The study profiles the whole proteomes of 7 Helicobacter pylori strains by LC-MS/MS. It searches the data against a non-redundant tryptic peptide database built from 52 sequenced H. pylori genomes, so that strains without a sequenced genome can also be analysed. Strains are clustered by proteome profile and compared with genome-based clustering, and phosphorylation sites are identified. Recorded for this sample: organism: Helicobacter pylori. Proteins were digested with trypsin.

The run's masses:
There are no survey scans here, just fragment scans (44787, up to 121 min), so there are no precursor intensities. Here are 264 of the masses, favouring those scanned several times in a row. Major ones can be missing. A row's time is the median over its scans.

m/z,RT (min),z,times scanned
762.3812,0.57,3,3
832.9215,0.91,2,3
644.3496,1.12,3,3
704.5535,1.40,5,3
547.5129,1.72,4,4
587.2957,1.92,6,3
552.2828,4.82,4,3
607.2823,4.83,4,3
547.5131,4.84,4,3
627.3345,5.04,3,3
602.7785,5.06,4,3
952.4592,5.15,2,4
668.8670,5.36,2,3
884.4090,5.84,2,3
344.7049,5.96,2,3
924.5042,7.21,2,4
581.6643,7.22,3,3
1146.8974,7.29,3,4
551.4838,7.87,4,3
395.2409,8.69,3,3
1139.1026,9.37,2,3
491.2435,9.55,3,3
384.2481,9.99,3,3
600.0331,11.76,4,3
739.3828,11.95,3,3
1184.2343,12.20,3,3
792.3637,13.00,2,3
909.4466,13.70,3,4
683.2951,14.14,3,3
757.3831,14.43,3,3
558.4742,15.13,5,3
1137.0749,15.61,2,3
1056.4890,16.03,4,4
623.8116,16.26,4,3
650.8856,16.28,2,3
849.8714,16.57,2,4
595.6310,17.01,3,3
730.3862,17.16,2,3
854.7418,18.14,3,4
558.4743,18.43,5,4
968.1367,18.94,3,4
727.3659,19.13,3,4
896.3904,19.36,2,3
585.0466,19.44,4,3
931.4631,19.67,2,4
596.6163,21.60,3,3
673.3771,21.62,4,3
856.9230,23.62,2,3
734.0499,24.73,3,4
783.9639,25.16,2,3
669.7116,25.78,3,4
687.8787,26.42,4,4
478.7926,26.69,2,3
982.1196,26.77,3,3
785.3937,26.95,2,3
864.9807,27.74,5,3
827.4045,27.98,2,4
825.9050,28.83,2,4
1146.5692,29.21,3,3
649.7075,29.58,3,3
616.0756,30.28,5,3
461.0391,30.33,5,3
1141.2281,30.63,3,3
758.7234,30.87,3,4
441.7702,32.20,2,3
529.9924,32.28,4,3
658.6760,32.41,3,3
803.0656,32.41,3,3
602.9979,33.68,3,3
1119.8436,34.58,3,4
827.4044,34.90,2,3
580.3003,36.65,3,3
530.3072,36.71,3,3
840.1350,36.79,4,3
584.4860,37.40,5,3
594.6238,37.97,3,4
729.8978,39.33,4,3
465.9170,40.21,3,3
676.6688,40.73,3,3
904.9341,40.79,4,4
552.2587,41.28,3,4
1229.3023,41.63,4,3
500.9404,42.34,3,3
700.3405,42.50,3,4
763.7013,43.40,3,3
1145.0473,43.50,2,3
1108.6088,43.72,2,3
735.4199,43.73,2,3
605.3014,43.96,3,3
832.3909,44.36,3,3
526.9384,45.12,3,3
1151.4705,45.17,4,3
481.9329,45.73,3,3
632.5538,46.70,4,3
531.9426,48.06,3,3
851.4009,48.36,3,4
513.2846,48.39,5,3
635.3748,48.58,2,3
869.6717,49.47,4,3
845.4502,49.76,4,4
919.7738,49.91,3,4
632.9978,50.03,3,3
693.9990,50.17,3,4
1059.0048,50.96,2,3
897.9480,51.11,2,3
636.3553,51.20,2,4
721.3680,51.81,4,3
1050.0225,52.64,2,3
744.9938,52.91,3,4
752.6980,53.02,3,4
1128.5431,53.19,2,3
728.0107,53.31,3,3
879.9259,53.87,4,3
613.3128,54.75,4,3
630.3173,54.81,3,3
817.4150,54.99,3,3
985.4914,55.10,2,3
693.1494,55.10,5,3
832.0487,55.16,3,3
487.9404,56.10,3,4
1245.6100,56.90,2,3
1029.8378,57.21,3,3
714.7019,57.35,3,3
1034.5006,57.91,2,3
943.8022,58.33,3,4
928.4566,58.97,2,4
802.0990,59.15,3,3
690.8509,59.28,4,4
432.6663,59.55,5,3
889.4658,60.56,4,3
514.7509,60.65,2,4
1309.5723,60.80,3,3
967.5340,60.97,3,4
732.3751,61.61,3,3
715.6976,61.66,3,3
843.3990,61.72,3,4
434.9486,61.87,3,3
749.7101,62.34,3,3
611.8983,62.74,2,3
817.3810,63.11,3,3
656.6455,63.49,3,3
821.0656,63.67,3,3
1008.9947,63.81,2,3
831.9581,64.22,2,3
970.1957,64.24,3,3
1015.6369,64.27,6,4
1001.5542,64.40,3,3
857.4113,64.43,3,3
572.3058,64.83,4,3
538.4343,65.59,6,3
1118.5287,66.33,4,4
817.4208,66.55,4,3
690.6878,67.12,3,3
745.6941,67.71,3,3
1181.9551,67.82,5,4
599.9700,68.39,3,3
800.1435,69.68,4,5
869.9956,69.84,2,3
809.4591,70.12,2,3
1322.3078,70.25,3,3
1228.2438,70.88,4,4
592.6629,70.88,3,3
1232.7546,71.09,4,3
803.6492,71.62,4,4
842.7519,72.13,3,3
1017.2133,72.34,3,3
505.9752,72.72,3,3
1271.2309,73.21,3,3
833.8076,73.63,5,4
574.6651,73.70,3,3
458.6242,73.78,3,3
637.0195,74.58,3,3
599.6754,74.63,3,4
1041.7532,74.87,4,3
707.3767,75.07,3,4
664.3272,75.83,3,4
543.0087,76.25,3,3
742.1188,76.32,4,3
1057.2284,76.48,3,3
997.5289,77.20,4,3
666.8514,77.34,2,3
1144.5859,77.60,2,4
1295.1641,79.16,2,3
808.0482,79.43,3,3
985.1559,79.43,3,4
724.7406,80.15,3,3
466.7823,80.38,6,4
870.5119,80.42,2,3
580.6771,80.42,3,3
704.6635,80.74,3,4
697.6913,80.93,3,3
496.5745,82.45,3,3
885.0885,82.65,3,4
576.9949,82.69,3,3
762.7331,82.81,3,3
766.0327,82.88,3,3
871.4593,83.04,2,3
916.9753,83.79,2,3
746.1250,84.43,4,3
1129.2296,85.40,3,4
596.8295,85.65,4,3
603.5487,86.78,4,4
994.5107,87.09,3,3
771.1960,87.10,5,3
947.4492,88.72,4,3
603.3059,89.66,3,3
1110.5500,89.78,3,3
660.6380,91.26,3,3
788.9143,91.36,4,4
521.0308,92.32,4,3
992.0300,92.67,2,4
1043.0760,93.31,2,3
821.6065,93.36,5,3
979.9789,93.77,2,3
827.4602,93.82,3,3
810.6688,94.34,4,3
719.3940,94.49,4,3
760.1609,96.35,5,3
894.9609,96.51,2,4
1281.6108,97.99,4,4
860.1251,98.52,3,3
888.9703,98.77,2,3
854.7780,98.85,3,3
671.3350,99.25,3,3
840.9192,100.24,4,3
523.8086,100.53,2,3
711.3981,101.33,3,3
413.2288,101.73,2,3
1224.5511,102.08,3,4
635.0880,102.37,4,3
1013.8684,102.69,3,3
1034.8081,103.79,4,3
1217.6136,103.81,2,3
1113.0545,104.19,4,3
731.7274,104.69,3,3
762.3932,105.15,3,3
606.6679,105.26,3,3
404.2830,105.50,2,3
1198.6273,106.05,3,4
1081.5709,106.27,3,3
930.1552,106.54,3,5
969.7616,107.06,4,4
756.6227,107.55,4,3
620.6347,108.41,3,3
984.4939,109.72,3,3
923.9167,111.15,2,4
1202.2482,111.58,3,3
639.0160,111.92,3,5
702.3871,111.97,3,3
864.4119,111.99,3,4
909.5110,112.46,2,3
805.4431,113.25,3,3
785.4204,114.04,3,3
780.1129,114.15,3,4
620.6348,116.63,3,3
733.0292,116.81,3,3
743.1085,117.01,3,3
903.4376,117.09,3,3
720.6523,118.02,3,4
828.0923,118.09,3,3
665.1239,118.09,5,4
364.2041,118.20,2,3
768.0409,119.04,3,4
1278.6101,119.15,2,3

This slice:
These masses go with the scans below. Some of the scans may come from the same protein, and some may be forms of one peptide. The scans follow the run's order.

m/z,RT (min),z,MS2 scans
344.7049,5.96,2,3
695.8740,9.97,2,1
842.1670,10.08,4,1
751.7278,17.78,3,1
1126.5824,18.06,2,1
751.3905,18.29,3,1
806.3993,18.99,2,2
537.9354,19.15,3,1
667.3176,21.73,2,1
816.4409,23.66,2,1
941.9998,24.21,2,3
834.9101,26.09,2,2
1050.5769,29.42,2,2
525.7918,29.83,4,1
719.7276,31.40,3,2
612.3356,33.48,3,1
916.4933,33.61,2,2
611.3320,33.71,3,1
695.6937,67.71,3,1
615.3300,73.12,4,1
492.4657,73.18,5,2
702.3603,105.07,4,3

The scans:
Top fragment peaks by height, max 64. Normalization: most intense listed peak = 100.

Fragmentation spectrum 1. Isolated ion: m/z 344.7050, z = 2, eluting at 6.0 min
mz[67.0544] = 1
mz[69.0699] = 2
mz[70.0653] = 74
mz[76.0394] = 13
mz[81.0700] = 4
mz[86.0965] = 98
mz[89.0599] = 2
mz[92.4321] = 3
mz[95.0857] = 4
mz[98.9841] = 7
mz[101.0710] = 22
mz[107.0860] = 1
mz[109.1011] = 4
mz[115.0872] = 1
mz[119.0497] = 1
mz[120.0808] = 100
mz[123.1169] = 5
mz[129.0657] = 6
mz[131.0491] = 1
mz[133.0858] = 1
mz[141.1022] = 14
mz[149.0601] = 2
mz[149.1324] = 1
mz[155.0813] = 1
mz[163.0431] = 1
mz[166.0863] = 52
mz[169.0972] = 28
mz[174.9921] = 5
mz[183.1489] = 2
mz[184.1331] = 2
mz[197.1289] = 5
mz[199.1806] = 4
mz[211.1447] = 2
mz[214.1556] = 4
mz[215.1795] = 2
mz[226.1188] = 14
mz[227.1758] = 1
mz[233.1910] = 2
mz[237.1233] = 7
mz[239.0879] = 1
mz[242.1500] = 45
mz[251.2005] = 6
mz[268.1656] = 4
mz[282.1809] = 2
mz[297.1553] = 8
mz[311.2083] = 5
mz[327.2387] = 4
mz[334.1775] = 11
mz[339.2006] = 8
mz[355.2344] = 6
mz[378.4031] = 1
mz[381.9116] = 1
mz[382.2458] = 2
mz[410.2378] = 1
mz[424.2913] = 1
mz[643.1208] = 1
Match: GAIIPAF, probability 90%
Source protein: Lipoprotein (EC547_01395, A0AB37V165)
What each peak is: y1 166.0863, y2 237.1233, y3 334.1775, b2 129.0657, b3 242.1500, b4 355.2344, a2 101.0710, a3 214.1556, a4 327.2387, int PA-CO 141.1022, int PA 169.0972, int IP-CO 183.1489, int II-CO 199.1806, int IP 211.1447, int II 227.1758, int IPA 282.1809, immonium P 70.0653, immonium L/I 86.0965, immonium F 120.0808

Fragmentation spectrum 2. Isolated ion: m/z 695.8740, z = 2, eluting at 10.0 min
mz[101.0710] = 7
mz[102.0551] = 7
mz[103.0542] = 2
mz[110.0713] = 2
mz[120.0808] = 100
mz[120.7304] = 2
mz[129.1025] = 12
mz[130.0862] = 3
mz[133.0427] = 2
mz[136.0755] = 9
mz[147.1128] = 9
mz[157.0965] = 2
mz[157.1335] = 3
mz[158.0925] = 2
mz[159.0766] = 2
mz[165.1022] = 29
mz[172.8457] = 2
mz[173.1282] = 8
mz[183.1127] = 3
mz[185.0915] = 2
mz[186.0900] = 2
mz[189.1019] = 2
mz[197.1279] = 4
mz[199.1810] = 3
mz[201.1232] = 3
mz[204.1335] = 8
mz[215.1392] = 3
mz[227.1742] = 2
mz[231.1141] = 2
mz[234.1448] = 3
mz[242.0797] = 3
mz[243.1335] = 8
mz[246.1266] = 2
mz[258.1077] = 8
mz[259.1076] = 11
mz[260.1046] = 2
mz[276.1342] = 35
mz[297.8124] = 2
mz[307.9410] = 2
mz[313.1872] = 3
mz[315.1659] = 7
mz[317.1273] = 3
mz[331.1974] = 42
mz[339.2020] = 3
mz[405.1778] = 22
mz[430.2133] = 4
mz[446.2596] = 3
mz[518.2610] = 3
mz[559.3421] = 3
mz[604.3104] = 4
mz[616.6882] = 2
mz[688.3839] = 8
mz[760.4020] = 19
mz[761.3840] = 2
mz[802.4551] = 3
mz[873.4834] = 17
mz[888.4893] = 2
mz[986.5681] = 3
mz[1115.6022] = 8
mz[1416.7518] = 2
Match: FQEILGVC[Carbamidomethyl]IPSK, probability 99%
Source protein: Aminotransferase class V-fold PLP-dependent enzyme (HG562_05070, A0AAE7TRI4)
What each peak is: y1 147.1128, y2 234.1448, y3 331.1974, y5 604.3104, y7 760.4020, y8 873.4834, y9 986.5681, b2 276.1342, b3 405.1778, b4 518.2610, y1-H2O 129.1025, y1-NH3 130.0862, y3-H2O 313.1872, b2-NH3 259.1076, int GV 157.0965, int PS 185.0915, int IL-CO 199.1810, int EI-CO 215.1392, int IL 227.1742, int EI 243.1335, int QE 258.1077, int VC[Carbamidomethyl] 260.1046, int GVC[Carbamidomethyl] 317.1273, int LGVC[Carbamidomethyl] 430.2133, immonium Q 101.0710, immonium E 102.0551, immonium F 120.0808, immonium C(cam) 133.0427

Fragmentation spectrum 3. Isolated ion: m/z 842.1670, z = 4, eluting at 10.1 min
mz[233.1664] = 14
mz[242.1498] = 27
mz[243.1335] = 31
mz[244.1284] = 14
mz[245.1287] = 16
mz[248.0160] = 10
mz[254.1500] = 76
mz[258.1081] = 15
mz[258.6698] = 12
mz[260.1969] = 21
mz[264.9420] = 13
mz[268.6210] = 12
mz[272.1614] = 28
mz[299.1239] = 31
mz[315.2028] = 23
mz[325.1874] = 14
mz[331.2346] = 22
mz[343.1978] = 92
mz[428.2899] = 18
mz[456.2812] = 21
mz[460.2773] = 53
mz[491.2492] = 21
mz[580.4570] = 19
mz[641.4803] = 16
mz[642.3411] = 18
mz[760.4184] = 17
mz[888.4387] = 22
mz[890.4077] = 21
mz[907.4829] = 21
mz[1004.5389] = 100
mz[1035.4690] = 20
Match: LTGALFSEDKDSPYANLIAAREDNAQDEAIK, probability 60%; alternatively other, probability 40%
Source protein: Lipoprotein (EC547_01395, A0AB37V165), if the peptide is right
What each peak is: y2 260.1969, y3 331.2346, y4 460.2773, y8 888.4387, b3 272.1614, b4 343.1978, b5 456.2812, b3-H2O 254.1500, b4-H2O 325.1874, a4 315.2028, a5 428.2899, int GAL 242.1498, int DK 244.1284

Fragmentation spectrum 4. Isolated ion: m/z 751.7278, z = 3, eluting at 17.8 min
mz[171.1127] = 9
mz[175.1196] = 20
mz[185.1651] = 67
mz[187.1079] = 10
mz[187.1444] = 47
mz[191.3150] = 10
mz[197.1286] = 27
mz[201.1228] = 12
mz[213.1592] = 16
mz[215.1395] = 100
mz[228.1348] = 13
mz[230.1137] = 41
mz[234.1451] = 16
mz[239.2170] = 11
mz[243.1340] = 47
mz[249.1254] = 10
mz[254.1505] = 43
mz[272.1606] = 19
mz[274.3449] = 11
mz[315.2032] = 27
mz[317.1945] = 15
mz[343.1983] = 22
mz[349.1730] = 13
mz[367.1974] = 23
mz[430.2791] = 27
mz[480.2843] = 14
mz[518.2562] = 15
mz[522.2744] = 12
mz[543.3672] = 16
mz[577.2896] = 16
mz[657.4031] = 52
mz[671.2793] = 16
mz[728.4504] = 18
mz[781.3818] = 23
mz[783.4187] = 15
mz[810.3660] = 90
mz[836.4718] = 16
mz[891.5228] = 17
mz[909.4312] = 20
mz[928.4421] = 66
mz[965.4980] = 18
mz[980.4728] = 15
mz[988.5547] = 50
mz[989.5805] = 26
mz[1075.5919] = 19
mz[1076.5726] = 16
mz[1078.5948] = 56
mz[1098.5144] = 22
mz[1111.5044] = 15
Match: LTGALFSEDKDSPYANLIAAR isolated at M+1, probability 99%
Source protein: Lipoprotein (EC547_01395, A0AB37V165)
What each peak is: y1 175.1196, y3 317.1945, y4 430.2791, y5 543.3672, y6 657.4031, y7 728.4504, y9 988.5547, y10 1075.5919, b2 215.1395, b3 272.1606, b4 343.1983, b2-H2O 197.1286, b3-H2O 254.1505, a2 187.1444, a4 315.2032, int TGA 230.1137

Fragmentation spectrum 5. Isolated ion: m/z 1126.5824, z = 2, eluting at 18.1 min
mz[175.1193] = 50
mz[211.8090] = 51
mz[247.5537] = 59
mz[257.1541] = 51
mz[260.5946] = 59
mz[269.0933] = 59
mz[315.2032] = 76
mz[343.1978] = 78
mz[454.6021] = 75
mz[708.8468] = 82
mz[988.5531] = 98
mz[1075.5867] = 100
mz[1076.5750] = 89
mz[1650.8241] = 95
Match: LTGALFSEDKDSPYANLIAAR, probability 60%; alternatively other, probability 40%
Source protein: Lipoprotein (EC547_01395, A0AB37V165), if the peptide is right
What each peak is: y1 175.1193, y9 988.5531, y10 1075.5867, b4 343.1978, y13-NH3 2+ 708.8468, a4 315.2032

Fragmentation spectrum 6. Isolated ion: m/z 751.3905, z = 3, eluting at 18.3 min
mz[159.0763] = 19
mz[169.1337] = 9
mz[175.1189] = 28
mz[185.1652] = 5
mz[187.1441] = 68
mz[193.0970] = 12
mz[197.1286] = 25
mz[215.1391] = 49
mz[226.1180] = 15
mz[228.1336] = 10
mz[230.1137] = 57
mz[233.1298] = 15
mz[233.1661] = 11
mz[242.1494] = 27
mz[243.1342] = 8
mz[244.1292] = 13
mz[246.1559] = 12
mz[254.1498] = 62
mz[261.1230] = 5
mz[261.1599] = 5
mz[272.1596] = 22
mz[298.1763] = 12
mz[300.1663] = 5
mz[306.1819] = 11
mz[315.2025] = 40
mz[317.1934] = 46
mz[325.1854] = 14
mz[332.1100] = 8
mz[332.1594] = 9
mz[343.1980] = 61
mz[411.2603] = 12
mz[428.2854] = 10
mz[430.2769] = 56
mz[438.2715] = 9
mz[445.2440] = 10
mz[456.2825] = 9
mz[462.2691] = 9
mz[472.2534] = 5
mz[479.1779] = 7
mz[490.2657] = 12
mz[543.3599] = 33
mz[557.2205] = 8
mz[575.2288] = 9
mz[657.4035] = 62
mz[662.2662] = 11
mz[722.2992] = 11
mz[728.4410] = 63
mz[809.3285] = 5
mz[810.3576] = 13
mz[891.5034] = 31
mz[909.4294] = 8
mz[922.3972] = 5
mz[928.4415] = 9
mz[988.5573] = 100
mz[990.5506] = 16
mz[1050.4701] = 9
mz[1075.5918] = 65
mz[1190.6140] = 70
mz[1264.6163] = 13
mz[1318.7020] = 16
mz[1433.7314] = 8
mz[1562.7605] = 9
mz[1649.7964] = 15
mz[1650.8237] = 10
Match: LTGALFSEDKDSPYANLIAAR, probability 99%
Source protein: Lipoprotein (EC547_01395, A0AB37V165)
What each peak is: y1 175.1189, y2 246.1559, y3 317.1934, y4 430.2769, y5 543.3599, y6 657.4035, y7 728.4410, y8 891.5034, y9 988.5573, y10 1075.5918, y11 1190.6140, y12 1318.7020, y13 1433.7314, y15 1649.7964, b2 215.1391, b3 272.1596, b4 343.1980, b5 456.2825, b12 1264.6163, y3-NH3 300.1663, b2-H2O 197.1286, b3-H2O 254.1498, b4-H2O 325.1854, b5-H2O 438.2715, a2 187.1441, a4 315.2025, a5 428.2854, int TG 159.0763, int NL 228.1336, int TGA 230.1137, int PY-CO 233.1298, int LF-CO 233.1661, int GAL 242.1494, int DK 244.1292, int PY 261.1230, int LF 261.1599, int SED 332.1100, int PYA 332.1594, int FSED 479.1779

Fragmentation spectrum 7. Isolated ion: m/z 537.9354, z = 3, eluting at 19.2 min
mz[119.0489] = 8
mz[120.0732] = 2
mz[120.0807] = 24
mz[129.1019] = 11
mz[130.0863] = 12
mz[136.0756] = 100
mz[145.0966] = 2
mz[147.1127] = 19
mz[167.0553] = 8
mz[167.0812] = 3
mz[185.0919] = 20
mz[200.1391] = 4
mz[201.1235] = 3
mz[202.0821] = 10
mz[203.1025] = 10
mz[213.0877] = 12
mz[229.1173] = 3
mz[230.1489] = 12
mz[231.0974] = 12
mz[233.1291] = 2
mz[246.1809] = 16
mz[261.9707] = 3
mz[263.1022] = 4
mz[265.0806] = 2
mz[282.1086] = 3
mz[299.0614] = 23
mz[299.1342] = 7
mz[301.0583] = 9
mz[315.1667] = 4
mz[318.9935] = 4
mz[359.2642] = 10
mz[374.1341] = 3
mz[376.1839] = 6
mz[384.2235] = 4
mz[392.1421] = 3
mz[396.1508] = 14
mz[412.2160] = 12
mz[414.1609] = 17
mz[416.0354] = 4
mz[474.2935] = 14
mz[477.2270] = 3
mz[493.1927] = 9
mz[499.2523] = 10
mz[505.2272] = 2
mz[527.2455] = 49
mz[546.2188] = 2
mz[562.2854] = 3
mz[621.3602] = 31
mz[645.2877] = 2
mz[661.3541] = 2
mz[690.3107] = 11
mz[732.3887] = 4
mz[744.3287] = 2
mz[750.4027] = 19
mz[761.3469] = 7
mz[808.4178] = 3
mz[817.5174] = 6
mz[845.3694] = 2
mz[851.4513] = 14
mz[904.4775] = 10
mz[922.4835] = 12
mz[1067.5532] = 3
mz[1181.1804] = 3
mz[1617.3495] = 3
Match: DPSNLYATEFDIVK, probability 99%
Source protein: Lipoprotein (EC547_01395, A0AB37V165)
What each peak is: y1 147.1127, y2 246.1809, y3 359.2642, y4 474.2935, y5 621.3602, y6 750.4027, y7 851.4513, y8 922.4835, b2 213.0877, b4 414.1609, b5 527.2455, b6 690.3107, b7 761.3469, y1-H2O 129.1019, y1-NH3 130.0863, y6-H2O 732.3887, y8-H2O 904.4775, b3-H2O 282.1086, b4-H2O 396.1508, b8-NH3 845.3694, a2 185.0919, a5 499.2523, int DI-CO 201.1235, int SN 202.0821, int TE-CO 203.1025, int DI 229.1173, int TE 231.0974, int FD 263.1022, int PSN 299.1342, int SNL 315.1667, int EFD-H2O 374.1341, int FDI 376.1839, int EFD 392.1421, int PSNL 412.2160, int TEFD 493.1927, int EFDI 505.2272, immonium F 120.0807, immonium Y 136.0756

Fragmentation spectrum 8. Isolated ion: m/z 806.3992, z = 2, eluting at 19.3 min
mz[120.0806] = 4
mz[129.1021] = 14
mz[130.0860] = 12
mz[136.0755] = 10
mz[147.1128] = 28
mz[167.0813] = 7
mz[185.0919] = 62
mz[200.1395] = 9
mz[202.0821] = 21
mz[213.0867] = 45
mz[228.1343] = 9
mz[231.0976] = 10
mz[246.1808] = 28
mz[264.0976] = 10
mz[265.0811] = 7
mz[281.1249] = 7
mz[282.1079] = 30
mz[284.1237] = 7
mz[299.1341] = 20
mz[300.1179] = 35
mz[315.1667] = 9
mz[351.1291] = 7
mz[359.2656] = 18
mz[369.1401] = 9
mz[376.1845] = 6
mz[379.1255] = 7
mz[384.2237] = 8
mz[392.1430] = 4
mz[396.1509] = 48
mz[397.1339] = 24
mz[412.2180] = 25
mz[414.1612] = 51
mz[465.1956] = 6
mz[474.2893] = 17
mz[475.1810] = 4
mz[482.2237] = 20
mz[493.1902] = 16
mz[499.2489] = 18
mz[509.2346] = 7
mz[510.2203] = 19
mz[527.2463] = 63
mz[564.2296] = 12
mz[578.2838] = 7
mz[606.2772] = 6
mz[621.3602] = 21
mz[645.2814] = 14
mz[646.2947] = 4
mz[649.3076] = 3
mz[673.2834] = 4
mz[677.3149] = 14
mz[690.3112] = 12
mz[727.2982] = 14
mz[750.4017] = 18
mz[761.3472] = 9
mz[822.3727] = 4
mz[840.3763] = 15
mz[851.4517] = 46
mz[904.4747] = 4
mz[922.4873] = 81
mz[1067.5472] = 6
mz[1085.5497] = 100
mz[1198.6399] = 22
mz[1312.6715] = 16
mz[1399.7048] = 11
Same neutral mass as scan 7, at another charge and at about the same time. Recurring here: that scan's y1, y2, y3, y4, y5, y6, y7 and y8.
Match: DPSNLYATEFDIVK, probability 99%
Source protein: Lipoprotein (EC547_01395, A0AB37V165)
What each peak is: y1 147.1128, y2 246.1808, y3 359.2656, y4 474.2893, y5 621.3602, y6 750.4017, y7 851.4517, y8 922.4873, y9 1085.5497, y10 1198.6399, y11 1312.6715, y12 1399.7048, b2 213.0867, b3 300.1179, b4 414.1612, b5 527.2463, b6 690.3112, b7 761.3472, y1-H2O 129.1021, y1-NH3 130.0860, y8-H2O 904.4747, y9-H2O 1067.5472, b3-H2O 282.1079, b4-H2O 396.1509, b4-NH3 397.1339, b5-H2O 509.2346, b5-NH3 510.2203, b6-NH3 673.2834, a2 185.0919, a5 499.2489, int NL-CO 200.1395, int SN 202.0821, int NL 228.1343, int TE 231.0976, int PSN-H2O 281.1249, int PSN 299.1341, int SNL 315.1667, int FDI 376.1845, int EFD 392.1430, int PSNL 412.2180, int YATE 465.1956, int TEFD 493.1902, immonium F 120.0806, immonium Y 136.0755

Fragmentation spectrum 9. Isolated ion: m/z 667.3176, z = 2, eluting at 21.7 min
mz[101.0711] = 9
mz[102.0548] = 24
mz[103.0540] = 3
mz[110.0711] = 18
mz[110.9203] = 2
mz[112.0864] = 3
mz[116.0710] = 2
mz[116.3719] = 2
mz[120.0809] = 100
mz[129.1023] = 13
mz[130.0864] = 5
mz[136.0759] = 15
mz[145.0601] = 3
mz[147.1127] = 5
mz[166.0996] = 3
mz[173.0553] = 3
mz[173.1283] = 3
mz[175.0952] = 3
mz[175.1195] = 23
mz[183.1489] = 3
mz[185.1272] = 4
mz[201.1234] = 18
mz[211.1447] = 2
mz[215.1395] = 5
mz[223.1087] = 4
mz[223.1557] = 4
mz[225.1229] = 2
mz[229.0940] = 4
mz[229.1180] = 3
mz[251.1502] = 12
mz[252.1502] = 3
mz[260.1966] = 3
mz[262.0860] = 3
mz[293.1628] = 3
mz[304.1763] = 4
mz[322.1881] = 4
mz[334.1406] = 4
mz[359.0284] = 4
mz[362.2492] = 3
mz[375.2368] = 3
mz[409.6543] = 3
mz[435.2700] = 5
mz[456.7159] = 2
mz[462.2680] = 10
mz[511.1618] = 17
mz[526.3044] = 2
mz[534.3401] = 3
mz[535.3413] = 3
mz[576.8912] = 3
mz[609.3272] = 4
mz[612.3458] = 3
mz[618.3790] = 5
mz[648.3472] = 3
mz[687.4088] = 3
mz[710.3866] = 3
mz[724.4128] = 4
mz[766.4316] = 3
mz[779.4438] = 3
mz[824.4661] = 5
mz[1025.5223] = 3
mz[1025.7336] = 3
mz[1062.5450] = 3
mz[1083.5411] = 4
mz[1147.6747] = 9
Match: none found

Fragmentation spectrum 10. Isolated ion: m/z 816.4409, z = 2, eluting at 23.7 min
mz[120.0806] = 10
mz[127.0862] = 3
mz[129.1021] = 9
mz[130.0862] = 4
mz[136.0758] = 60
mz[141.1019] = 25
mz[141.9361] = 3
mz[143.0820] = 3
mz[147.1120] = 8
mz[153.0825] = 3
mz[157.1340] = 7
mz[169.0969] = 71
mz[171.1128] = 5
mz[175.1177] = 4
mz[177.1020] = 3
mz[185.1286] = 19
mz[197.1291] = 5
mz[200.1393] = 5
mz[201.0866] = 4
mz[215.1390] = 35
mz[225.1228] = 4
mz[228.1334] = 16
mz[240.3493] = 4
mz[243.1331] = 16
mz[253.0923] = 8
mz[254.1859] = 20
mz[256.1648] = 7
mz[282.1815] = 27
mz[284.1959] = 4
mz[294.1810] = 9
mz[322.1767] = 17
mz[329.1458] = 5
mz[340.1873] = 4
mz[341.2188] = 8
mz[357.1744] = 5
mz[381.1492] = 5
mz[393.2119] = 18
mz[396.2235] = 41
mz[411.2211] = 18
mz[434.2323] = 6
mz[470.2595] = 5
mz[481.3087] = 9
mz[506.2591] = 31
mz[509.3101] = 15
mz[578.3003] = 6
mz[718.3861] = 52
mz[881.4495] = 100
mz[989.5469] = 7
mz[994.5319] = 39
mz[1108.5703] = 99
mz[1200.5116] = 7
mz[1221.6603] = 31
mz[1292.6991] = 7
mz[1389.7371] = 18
Match: unknown

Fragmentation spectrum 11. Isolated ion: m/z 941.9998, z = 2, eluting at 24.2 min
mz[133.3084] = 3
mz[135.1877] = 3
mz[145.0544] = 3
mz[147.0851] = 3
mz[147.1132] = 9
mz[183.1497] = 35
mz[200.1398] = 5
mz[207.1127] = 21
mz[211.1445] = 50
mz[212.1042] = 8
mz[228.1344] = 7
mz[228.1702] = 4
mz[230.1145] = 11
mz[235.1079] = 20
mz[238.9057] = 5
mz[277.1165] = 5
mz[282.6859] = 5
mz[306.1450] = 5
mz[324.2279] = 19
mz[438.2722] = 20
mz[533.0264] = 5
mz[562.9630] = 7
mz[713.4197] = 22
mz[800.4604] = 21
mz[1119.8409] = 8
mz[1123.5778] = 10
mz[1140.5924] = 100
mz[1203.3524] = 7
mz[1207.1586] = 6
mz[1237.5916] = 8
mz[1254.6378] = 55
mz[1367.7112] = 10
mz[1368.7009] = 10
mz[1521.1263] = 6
Match: SFAPLLNPNESPLEQVK, probability 50%; alternatively SFAPLINPNESPLEQVK, probability 50%
Source protein: Aminotransferase class V-fold PLP-dependent enzyme (HG562_05070, A0AAE7TRI4)
What each peak is for the first candidate: y1 147.1132, y6 713.4197, y7 800.4604, y10 1140.5924, y11 1254.6378, y12 1367.7112, b2 235.1079, b3 306.1450, y2-H2O 228.1702, a2 207.1127, int PL-CO 183.1497, int LN-CO 200.1398, int PL 211.1445, int NP 212.1042, int LN 228.1344, int PLL 324.2279, int PLLN 438.2722

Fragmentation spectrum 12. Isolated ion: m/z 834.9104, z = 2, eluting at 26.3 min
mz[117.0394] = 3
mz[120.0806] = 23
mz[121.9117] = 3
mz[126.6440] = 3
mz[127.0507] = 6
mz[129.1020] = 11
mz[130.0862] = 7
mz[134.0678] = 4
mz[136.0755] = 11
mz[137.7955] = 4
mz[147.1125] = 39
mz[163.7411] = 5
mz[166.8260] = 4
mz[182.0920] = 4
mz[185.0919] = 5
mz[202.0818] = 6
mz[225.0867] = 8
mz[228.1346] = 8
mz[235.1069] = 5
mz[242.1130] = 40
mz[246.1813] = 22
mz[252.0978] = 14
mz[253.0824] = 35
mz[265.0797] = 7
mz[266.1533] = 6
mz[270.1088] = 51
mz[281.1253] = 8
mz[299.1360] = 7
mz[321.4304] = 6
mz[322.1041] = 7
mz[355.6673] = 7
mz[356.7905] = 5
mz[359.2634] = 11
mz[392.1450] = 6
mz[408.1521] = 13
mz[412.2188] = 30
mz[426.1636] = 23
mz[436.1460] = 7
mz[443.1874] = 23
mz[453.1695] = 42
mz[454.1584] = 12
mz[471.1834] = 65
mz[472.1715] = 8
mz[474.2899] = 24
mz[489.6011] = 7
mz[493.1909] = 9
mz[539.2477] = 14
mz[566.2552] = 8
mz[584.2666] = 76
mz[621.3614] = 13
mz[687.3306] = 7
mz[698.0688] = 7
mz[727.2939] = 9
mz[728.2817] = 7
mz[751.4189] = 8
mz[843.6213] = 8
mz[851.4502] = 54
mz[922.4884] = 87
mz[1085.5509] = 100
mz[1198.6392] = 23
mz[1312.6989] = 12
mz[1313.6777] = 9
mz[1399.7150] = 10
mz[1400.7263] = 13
Against scan 7, this peptide measures about 57.02 Da heavier. The peaks in common include that scan's y1, y2, y3, y4, y5, y7 and y8. Moved by the same mass: scan 7's b2 to 270.1088, b4 to 471.1834, b5 to 584.2666.
Match: [Carbamidomethyl]-DPSNLYATEFDIVK, probability 60%; alternatively D[Carbamidomethyl]PSNLYATEFDIVK, probability 10%; alternatively other, probability 30%
Source protein: Lipoprotein (EC547_01395, A0AB37V165), if the peptide is right
What each peak is for the first candidate: y1 147.1125, y2 246.1813, y3 359.2634, y4 474.2899, y5 621.3614, y7 851.4502, y8 922.4884, y9 1085.5509, y10 1198.6392, y12 1399.7150, b2 270.1088, b4 471.1834, b5 584.2666, y1-H2O 129.1020, y1-NH3 130.0862, b2-H2O 252.0978, b4-H2O 453.1695, b4-NH3 454.1584, b5-H2O 566.2552, a2 242.1130, a4 443.1874, int PS 185.0919, int SN 202.0818, int NL 228.1346, int YA 235.1069, int PSN-H2O 281.1253, int PSN 299.1360, int EFD 392.1450, int PSNL 412.2188, int TEFD 493.1909, immonium F 120.0806, immonium Y 136.0755, y12 iso1 1400.7263

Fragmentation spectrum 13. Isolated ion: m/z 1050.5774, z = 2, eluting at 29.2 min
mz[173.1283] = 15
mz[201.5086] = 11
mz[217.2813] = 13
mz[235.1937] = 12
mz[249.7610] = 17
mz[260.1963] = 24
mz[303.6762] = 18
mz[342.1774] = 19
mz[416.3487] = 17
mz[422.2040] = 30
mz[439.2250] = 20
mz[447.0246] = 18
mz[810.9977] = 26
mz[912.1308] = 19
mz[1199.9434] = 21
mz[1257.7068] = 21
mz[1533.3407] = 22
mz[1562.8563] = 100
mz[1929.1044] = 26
Match: VGANPVPHAQILQSVVDDLK, probability 90%
Source protein: Lipoprotein (EC547_01395, A0AB37V165)
What each peak is: y2 260.1963, y11 1257.7068, y14 1562.8563, b4 342.1774, b5-NH3 422.2040

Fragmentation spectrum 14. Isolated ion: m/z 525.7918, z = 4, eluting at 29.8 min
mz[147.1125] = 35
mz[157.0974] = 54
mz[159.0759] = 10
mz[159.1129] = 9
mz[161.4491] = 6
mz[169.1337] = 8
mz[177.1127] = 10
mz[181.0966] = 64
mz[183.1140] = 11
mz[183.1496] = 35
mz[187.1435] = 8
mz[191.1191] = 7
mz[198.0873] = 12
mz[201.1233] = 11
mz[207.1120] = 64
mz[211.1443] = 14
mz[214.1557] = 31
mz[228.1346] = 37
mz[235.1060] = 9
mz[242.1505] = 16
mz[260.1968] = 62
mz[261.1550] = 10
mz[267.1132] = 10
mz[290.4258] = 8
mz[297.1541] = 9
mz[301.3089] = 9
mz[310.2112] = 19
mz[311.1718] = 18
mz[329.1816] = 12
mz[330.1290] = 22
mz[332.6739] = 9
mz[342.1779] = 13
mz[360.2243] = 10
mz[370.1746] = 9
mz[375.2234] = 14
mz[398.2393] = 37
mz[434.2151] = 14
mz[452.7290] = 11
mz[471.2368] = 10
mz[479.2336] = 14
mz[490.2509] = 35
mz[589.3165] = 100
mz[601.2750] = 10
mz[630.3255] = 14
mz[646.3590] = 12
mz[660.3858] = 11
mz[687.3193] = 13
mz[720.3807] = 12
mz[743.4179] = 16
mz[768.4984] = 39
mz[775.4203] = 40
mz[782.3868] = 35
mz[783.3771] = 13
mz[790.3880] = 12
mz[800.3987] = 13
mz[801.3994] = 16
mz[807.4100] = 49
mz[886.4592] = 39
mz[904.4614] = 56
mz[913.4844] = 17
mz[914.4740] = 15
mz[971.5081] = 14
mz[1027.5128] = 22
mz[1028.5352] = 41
Match: VGANPVPHAQILQSVVDDLK, probability 99%
Source protein: Lipoprotein (EC547_01395, A0AB37V165)
What each peak is: y1 147.1125, y2 260.1968, y3 375.2234, y4 490.2509, y5 589.3165, y7 775.4203, b2 157.0974, b3 228.1346, b4 342.1779, b10 971.5081, y8-NH3 886.4592, int NPV 311.1718, int LQS 329.1816, int VDD 330.1290, int PHAQ 434.2151, int PHAQIL 660.3858

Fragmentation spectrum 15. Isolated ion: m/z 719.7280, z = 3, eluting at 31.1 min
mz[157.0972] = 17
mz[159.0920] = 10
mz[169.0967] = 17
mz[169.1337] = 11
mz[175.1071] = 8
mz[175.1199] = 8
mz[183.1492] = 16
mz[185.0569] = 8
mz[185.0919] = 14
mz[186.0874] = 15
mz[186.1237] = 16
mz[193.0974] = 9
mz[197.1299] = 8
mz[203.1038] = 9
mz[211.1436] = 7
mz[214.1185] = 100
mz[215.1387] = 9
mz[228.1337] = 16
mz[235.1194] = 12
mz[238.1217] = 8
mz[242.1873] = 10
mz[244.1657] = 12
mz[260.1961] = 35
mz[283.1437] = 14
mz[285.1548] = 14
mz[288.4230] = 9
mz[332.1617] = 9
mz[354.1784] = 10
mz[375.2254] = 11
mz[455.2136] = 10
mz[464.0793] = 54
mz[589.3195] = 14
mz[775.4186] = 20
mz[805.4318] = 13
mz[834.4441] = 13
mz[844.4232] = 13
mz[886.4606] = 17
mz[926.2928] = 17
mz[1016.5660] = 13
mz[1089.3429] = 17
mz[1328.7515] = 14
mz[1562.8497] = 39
Against scan 14, this peptide measures about 57.02 Da heavier. Shared peaks include scan 14's y2, y3, y5 and y7. Shifted by that mass: that scan's b2 to 214.1185, b3 to 285.1548.
Match: [Carbamidomethyl]-VGANPVPHAQILQSVVDDLK, probability 90%
Source protein: Lipoprotein (EC547_01395, A0AB37V165)
What each peak is: y2 260.1961, y3 375.2254, y5 589.3195, y7 775.4186, y9 1016.5660, y12 1328.7515, y14 1562.8497, b1 157.0972, b2 214.1185, b3 285.1548, y2-H2O 242.1873, y8-NH3 886.4606, a2 186.1237, int PV-CO 169.1337, int AN 186.0874, int PV 197.1299, int PH 235.1194

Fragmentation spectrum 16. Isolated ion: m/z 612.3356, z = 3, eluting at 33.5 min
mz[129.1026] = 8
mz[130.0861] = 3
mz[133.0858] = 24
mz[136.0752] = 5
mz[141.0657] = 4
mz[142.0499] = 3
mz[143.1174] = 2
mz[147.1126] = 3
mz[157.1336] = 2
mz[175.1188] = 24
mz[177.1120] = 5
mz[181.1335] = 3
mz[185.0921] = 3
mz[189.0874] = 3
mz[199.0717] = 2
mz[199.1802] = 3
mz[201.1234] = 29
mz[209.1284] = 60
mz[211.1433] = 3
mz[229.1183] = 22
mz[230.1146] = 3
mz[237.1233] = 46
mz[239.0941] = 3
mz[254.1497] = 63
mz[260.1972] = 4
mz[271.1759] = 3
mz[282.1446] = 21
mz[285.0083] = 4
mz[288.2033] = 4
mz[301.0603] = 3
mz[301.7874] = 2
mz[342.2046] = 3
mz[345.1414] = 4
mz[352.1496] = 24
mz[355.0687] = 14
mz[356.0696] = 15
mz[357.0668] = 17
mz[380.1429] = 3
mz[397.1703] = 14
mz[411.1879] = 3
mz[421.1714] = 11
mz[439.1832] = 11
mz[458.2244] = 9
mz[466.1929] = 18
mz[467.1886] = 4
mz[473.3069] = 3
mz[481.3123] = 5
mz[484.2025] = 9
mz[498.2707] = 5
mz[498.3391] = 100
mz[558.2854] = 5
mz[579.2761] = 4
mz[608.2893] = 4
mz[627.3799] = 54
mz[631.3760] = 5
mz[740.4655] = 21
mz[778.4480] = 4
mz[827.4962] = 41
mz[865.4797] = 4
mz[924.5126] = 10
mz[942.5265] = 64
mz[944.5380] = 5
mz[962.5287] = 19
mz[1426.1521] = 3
Match: DLIDTQIAPSFSAGGVIK isolated at M+3, probability 90%
Source protein: Aminotransferase class V-fold PLP-dependent enzyme (HG562_05070, A0AAE7TRI4)
What each peak is: y1 147.1126, y2 260.1972, y5 473.3069, y7 631.3760, y8 778.4480, y9 865.4797, y10 962.5287, b2 229.1183, b3 342.2046, b5 558.2854, y1-H2O 129.1026, y1-NH3 130.0861, a2 201.1234

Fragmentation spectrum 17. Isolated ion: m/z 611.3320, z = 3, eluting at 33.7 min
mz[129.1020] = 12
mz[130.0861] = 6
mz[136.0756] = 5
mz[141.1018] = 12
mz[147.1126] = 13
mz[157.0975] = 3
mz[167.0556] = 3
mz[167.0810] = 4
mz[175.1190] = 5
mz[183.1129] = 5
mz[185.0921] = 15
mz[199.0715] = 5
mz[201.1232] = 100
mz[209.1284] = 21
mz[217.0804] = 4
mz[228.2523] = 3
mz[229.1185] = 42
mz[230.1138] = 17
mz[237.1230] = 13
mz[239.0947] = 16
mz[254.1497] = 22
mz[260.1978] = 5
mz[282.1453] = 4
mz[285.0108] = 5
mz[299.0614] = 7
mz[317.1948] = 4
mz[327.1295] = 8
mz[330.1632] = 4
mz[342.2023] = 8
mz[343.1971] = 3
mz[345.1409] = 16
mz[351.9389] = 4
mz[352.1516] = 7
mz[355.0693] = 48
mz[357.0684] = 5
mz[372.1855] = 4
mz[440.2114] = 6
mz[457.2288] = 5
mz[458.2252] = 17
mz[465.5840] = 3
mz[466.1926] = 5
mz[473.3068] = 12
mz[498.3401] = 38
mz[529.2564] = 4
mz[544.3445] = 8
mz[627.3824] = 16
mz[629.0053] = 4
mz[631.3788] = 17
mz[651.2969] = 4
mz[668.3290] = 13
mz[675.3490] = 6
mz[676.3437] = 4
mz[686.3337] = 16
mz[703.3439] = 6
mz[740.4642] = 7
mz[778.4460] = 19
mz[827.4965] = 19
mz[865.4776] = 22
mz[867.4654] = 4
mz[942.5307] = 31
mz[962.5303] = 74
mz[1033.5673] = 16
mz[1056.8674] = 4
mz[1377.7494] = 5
Match: DLIDTQIAPSFSAGGVIK, probability 99%
Source protein: Aminotransferase class V-fold PLP-dependent enzyme (HG562_05070, A0AAE7TRI4)
What each peak is: y1 147.1126, y2 260.1978, y5 473.3068, y6 544.3445, y7 631.3788, y8 778.4460, y9 865.4776, y10 962.5303, y11 1033.5673, b2 229.1185, b3 342.2023, b4 457.2288, b6 686.3337, y1-H2O 129.1020, y1-NH3 130.0861, b6-H2O 668.3290, a2 201.1232, int GV 157.0975, int PS-H2O 167.0810, int PS 185.0921, int DT-H2O 199.0715, int DT 217.0804, int TQ 230.1138, int DTQ-H2O 327.1295, int IDT 330.1632, int TQI 343.1971, int DTQ 345.1409, int IDTQ 458.2252

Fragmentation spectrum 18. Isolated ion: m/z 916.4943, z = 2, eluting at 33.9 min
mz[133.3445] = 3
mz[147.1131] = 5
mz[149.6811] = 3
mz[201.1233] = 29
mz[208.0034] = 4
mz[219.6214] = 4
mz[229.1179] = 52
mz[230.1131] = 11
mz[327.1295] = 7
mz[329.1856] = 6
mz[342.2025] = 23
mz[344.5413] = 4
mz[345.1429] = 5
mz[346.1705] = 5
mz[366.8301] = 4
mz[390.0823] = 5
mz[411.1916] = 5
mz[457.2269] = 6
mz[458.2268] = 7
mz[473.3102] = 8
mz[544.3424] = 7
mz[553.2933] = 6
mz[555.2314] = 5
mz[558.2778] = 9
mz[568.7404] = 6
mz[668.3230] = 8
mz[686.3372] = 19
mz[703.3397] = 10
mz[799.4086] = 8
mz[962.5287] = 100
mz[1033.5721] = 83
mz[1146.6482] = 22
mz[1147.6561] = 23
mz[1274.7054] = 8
Same neutral mass as scan 17, in a different charge state and at about the same time. Recurring here: that scan's b3, b4, b6, y1, y5, y6, y10 and y11.
Match: DLIDTQIAPSFSAGGVIK, probability 99%
Source protein: Aminotransferase class V-fold PLP-dependent enzyme (HG562_05070, A0AAE7TRI4)
What each peak is: y1 147.1131, y5 473.3102, y6 544.3424, y10 962.5287, y11 1033.5721, y12 1146.6482, y13 1274.7054, b2 229.1179, b3 342.2025, b4 457.2269, b5 558.2778, b6 686.3372, b7 799.4086, b6-H2O 668.3230, a2 201.1233, int TQ 230.1131, int DTQ-H2O 327.1295, int DTQ 345.1429, int IDTQ 458.2268, y12 iso1 1147.6561

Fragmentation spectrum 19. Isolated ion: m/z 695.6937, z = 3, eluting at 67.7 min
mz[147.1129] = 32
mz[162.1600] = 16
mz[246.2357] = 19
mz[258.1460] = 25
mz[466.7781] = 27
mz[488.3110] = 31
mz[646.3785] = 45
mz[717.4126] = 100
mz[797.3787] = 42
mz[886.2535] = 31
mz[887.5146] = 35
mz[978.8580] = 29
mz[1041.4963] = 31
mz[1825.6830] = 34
Match: KGVSYFDWGASGLASALVEK, probability 90%
Source protein: Aminotransferase class V-fold PLP-dependent enzyme (HG562_05070, A0AAE7TRI4)
What each peak is: y1 147.1129, y4 488.3110, y6 646.3785, y7 717.4126, y9 887.5146, b7 797.3787, y2-H2O 258.1460

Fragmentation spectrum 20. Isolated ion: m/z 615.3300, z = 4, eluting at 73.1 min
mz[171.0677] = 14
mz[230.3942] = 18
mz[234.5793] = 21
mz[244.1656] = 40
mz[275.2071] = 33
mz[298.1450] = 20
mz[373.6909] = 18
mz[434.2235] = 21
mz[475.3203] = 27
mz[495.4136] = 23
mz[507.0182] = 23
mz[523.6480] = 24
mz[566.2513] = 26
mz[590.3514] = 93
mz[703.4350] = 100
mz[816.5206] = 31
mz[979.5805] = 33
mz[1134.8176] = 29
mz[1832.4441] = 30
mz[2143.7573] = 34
Match: VSLHFTHSINDIDYLLDSLKK, probability 90%
Source protein: Aminotransferase class V-fold PLP-dependent enzyme (HG562_05070, A0AAE7TRI4)
What each peak is: y2 275.2071, y4 475.3203, y5 590.3514, y6 703.4350, y7 816.5206, y8 979.5805

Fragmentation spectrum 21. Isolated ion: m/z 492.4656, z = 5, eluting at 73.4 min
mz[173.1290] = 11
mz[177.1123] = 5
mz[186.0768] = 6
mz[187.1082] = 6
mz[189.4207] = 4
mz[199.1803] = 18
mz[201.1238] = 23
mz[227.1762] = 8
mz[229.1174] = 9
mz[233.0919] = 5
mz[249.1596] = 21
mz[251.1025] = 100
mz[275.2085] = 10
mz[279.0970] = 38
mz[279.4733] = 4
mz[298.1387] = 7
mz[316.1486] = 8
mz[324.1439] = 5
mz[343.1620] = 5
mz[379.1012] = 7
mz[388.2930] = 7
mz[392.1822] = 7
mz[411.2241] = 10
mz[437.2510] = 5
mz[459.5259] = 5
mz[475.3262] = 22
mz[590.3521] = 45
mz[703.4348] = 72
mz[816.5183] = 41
Same neutral mass as scan 20, in a different charge state and at about the same time. Recurring here: scan 20's y2, y4, y5, y6 and y7.
Match: VSLHFTHSINDIDYLLDSLKK, probability 90%
Source protein: Aminotransferase class V-fold PLP-dependent enzyme (HG562_05070, A0AAE7TRI4)
What each peak is: y2 275.2085, y3 388.2930, y4 475.3262, y5 590.3521, y6 703.4348, y7 816.5183, b2 187.1082, b4 437.2510, int SL-CO 173.1290, int LL-CO 199.1803, int SL 201.1238, int LL 227.1762, int DI 229.1174, int DY-CO 251.1025, int DY 279.0970, int LDS-H2O 298.1387, int LDS 316.1486, int IND 343.1620, int IDY 392.1822

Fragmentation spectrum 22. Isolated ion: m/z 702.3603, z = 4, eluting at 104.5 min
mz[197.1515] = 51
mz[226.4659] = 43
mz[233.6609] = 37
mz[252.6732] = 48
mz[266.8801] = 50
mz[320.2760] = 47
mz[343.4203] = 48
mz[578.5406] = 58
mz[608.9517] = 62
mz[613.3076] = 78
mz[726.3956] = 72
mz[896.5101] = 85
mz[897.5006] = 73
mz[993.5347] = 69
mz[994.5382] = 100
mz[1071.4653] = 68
Match: HEFIDELPLREEFGTPGLLQFYR, probability 60%; alternatively other, probability 40%
Source protein: Aminotransferase class V-fold PLP-dependent enzyme (HG562_05070, A0AAE7TRI4), if the peptide is right
What each peak is: y4 613.3076, y5 726.3956, y7 896.5101, y8 993.5347

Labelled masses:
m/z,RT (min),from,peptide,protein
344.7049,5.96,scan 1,GAIIPAF,Lipoprotein (A0AB37V165)
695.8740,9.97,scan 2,FQEILGVC[Carbamidomethyl]IPSK,Aminotransferase class V-fold PLP-dependent enzyme (A0AAE7TRI4)
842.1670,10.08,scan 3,LTGALFSEDKDSPYANLIAAREDNAQDEAIK (uncertain),"Lipoprotein (A0AB37V165), if the peptide is right"
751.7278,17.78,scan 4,LTGALFSEDKDSPYANLIAAR isolated at M+1,Lipoprotein (A0AB37V165)
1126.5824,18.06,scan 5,LTGALFSEDKDSPYANLIAAR (uncertain),"Lipoprotein (A0AB37V165), if the peptide is right"
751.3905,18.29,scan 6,LTGALFSEDKDSPYANLIAAR,Lipoprotein (A0AB37V165)
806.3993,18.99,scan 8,DPSNLYATEFDIVK,Lipoprotein (A0AB37V165)
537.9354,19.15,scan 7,DPSNLYATEFDIVK,Lipoprotein (A0AB37V165)
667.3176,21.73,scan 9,unassigned,-
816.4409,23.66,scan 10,unassigned,-
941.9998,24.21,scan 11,SFAPLLNPNESPLEQVK (I or L uncertain),Aminotransferase class V-fold PLP-dependent enzyme (A0AAE7TRI4)
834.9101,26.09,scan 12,[Carbamidomethyl]-DPSNLYATEFDIVK (uncertain),"Lipoprotein (A0AB37V165), if the peptide is right"
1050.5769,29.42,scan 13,VGANPVPHAQILQSVVDDLK,Lipoprotein (A0AB37V165)
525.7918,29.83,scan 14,VGANPVPHAQILQSVVDDLK,Lipoprotein (A0AB37V165)
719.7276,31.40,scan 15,[Carbamidomethyl]-VGANPVPHAQILQSVVDDLK,Lipoprotein (A0AB37V165)
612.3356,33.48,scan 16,DLIDTQIAPSFSAGGVIK isolated at M+3,Aminotransferase class V-fold PLP-dependent enzyme (A0AAE7TRI4)
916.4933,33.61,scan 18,DLIDTQIAPSFSAGGVIK,Aminotransferase class V-fold PLP-dependent enzyme (A0AAE7TRI4)
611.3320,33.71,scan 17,DLIDTQIAPSFSAGGVIK,Aminotransferase class V-fold PLP-dependent enzyme (A0AAE7TRI4)
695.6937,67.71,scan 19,KGVSYFDWGASGLASALVEK,Aminotransferase class V-fold PLP-dependent enzyme (A0AAE7TRI4)
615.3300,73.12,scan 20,VSLHFTHSINDIDYLLDSLKK,Aminotransferase class V-fold PLP-dependent enzyme (A0AAE7TRI4)
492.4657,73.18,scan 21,VSLHFTHSINDIDYLLDSLKK,Aminotransferase class V-fold PLP-dependent enzyme (A0AAE7TRI4)
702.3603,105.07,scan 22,HEFIDELPLREEFGTPGLLQFYR (uncertain),"Aminotransferase class V-fold PLP-dependent enzyme (A0AAE7TRI4), if the peptide is right"

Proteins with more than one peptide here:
- Scans 1, 4, 6, 7, 8, 13, 14 and 15: 4 peptides of Lipoprotein (EC547_01395, A0AB37V165). These scans cover residues 41-60, 164-177, 214-234 and 265-271 of its 271 residues. Scans 3, 5 and 12 may belong here too.
- Scans 2, 11, 16, 17, 18, 19, 20 and 21: 5 peptides of Aminotransferase class V-fold PLP-dependent enzyme (HG562_05070, A0AAE7TRI4). These scans cover residues 8-24, 31-50, 110-121, 259-276 and 414-434 of its 440 residues. Scan 22 may belong here too.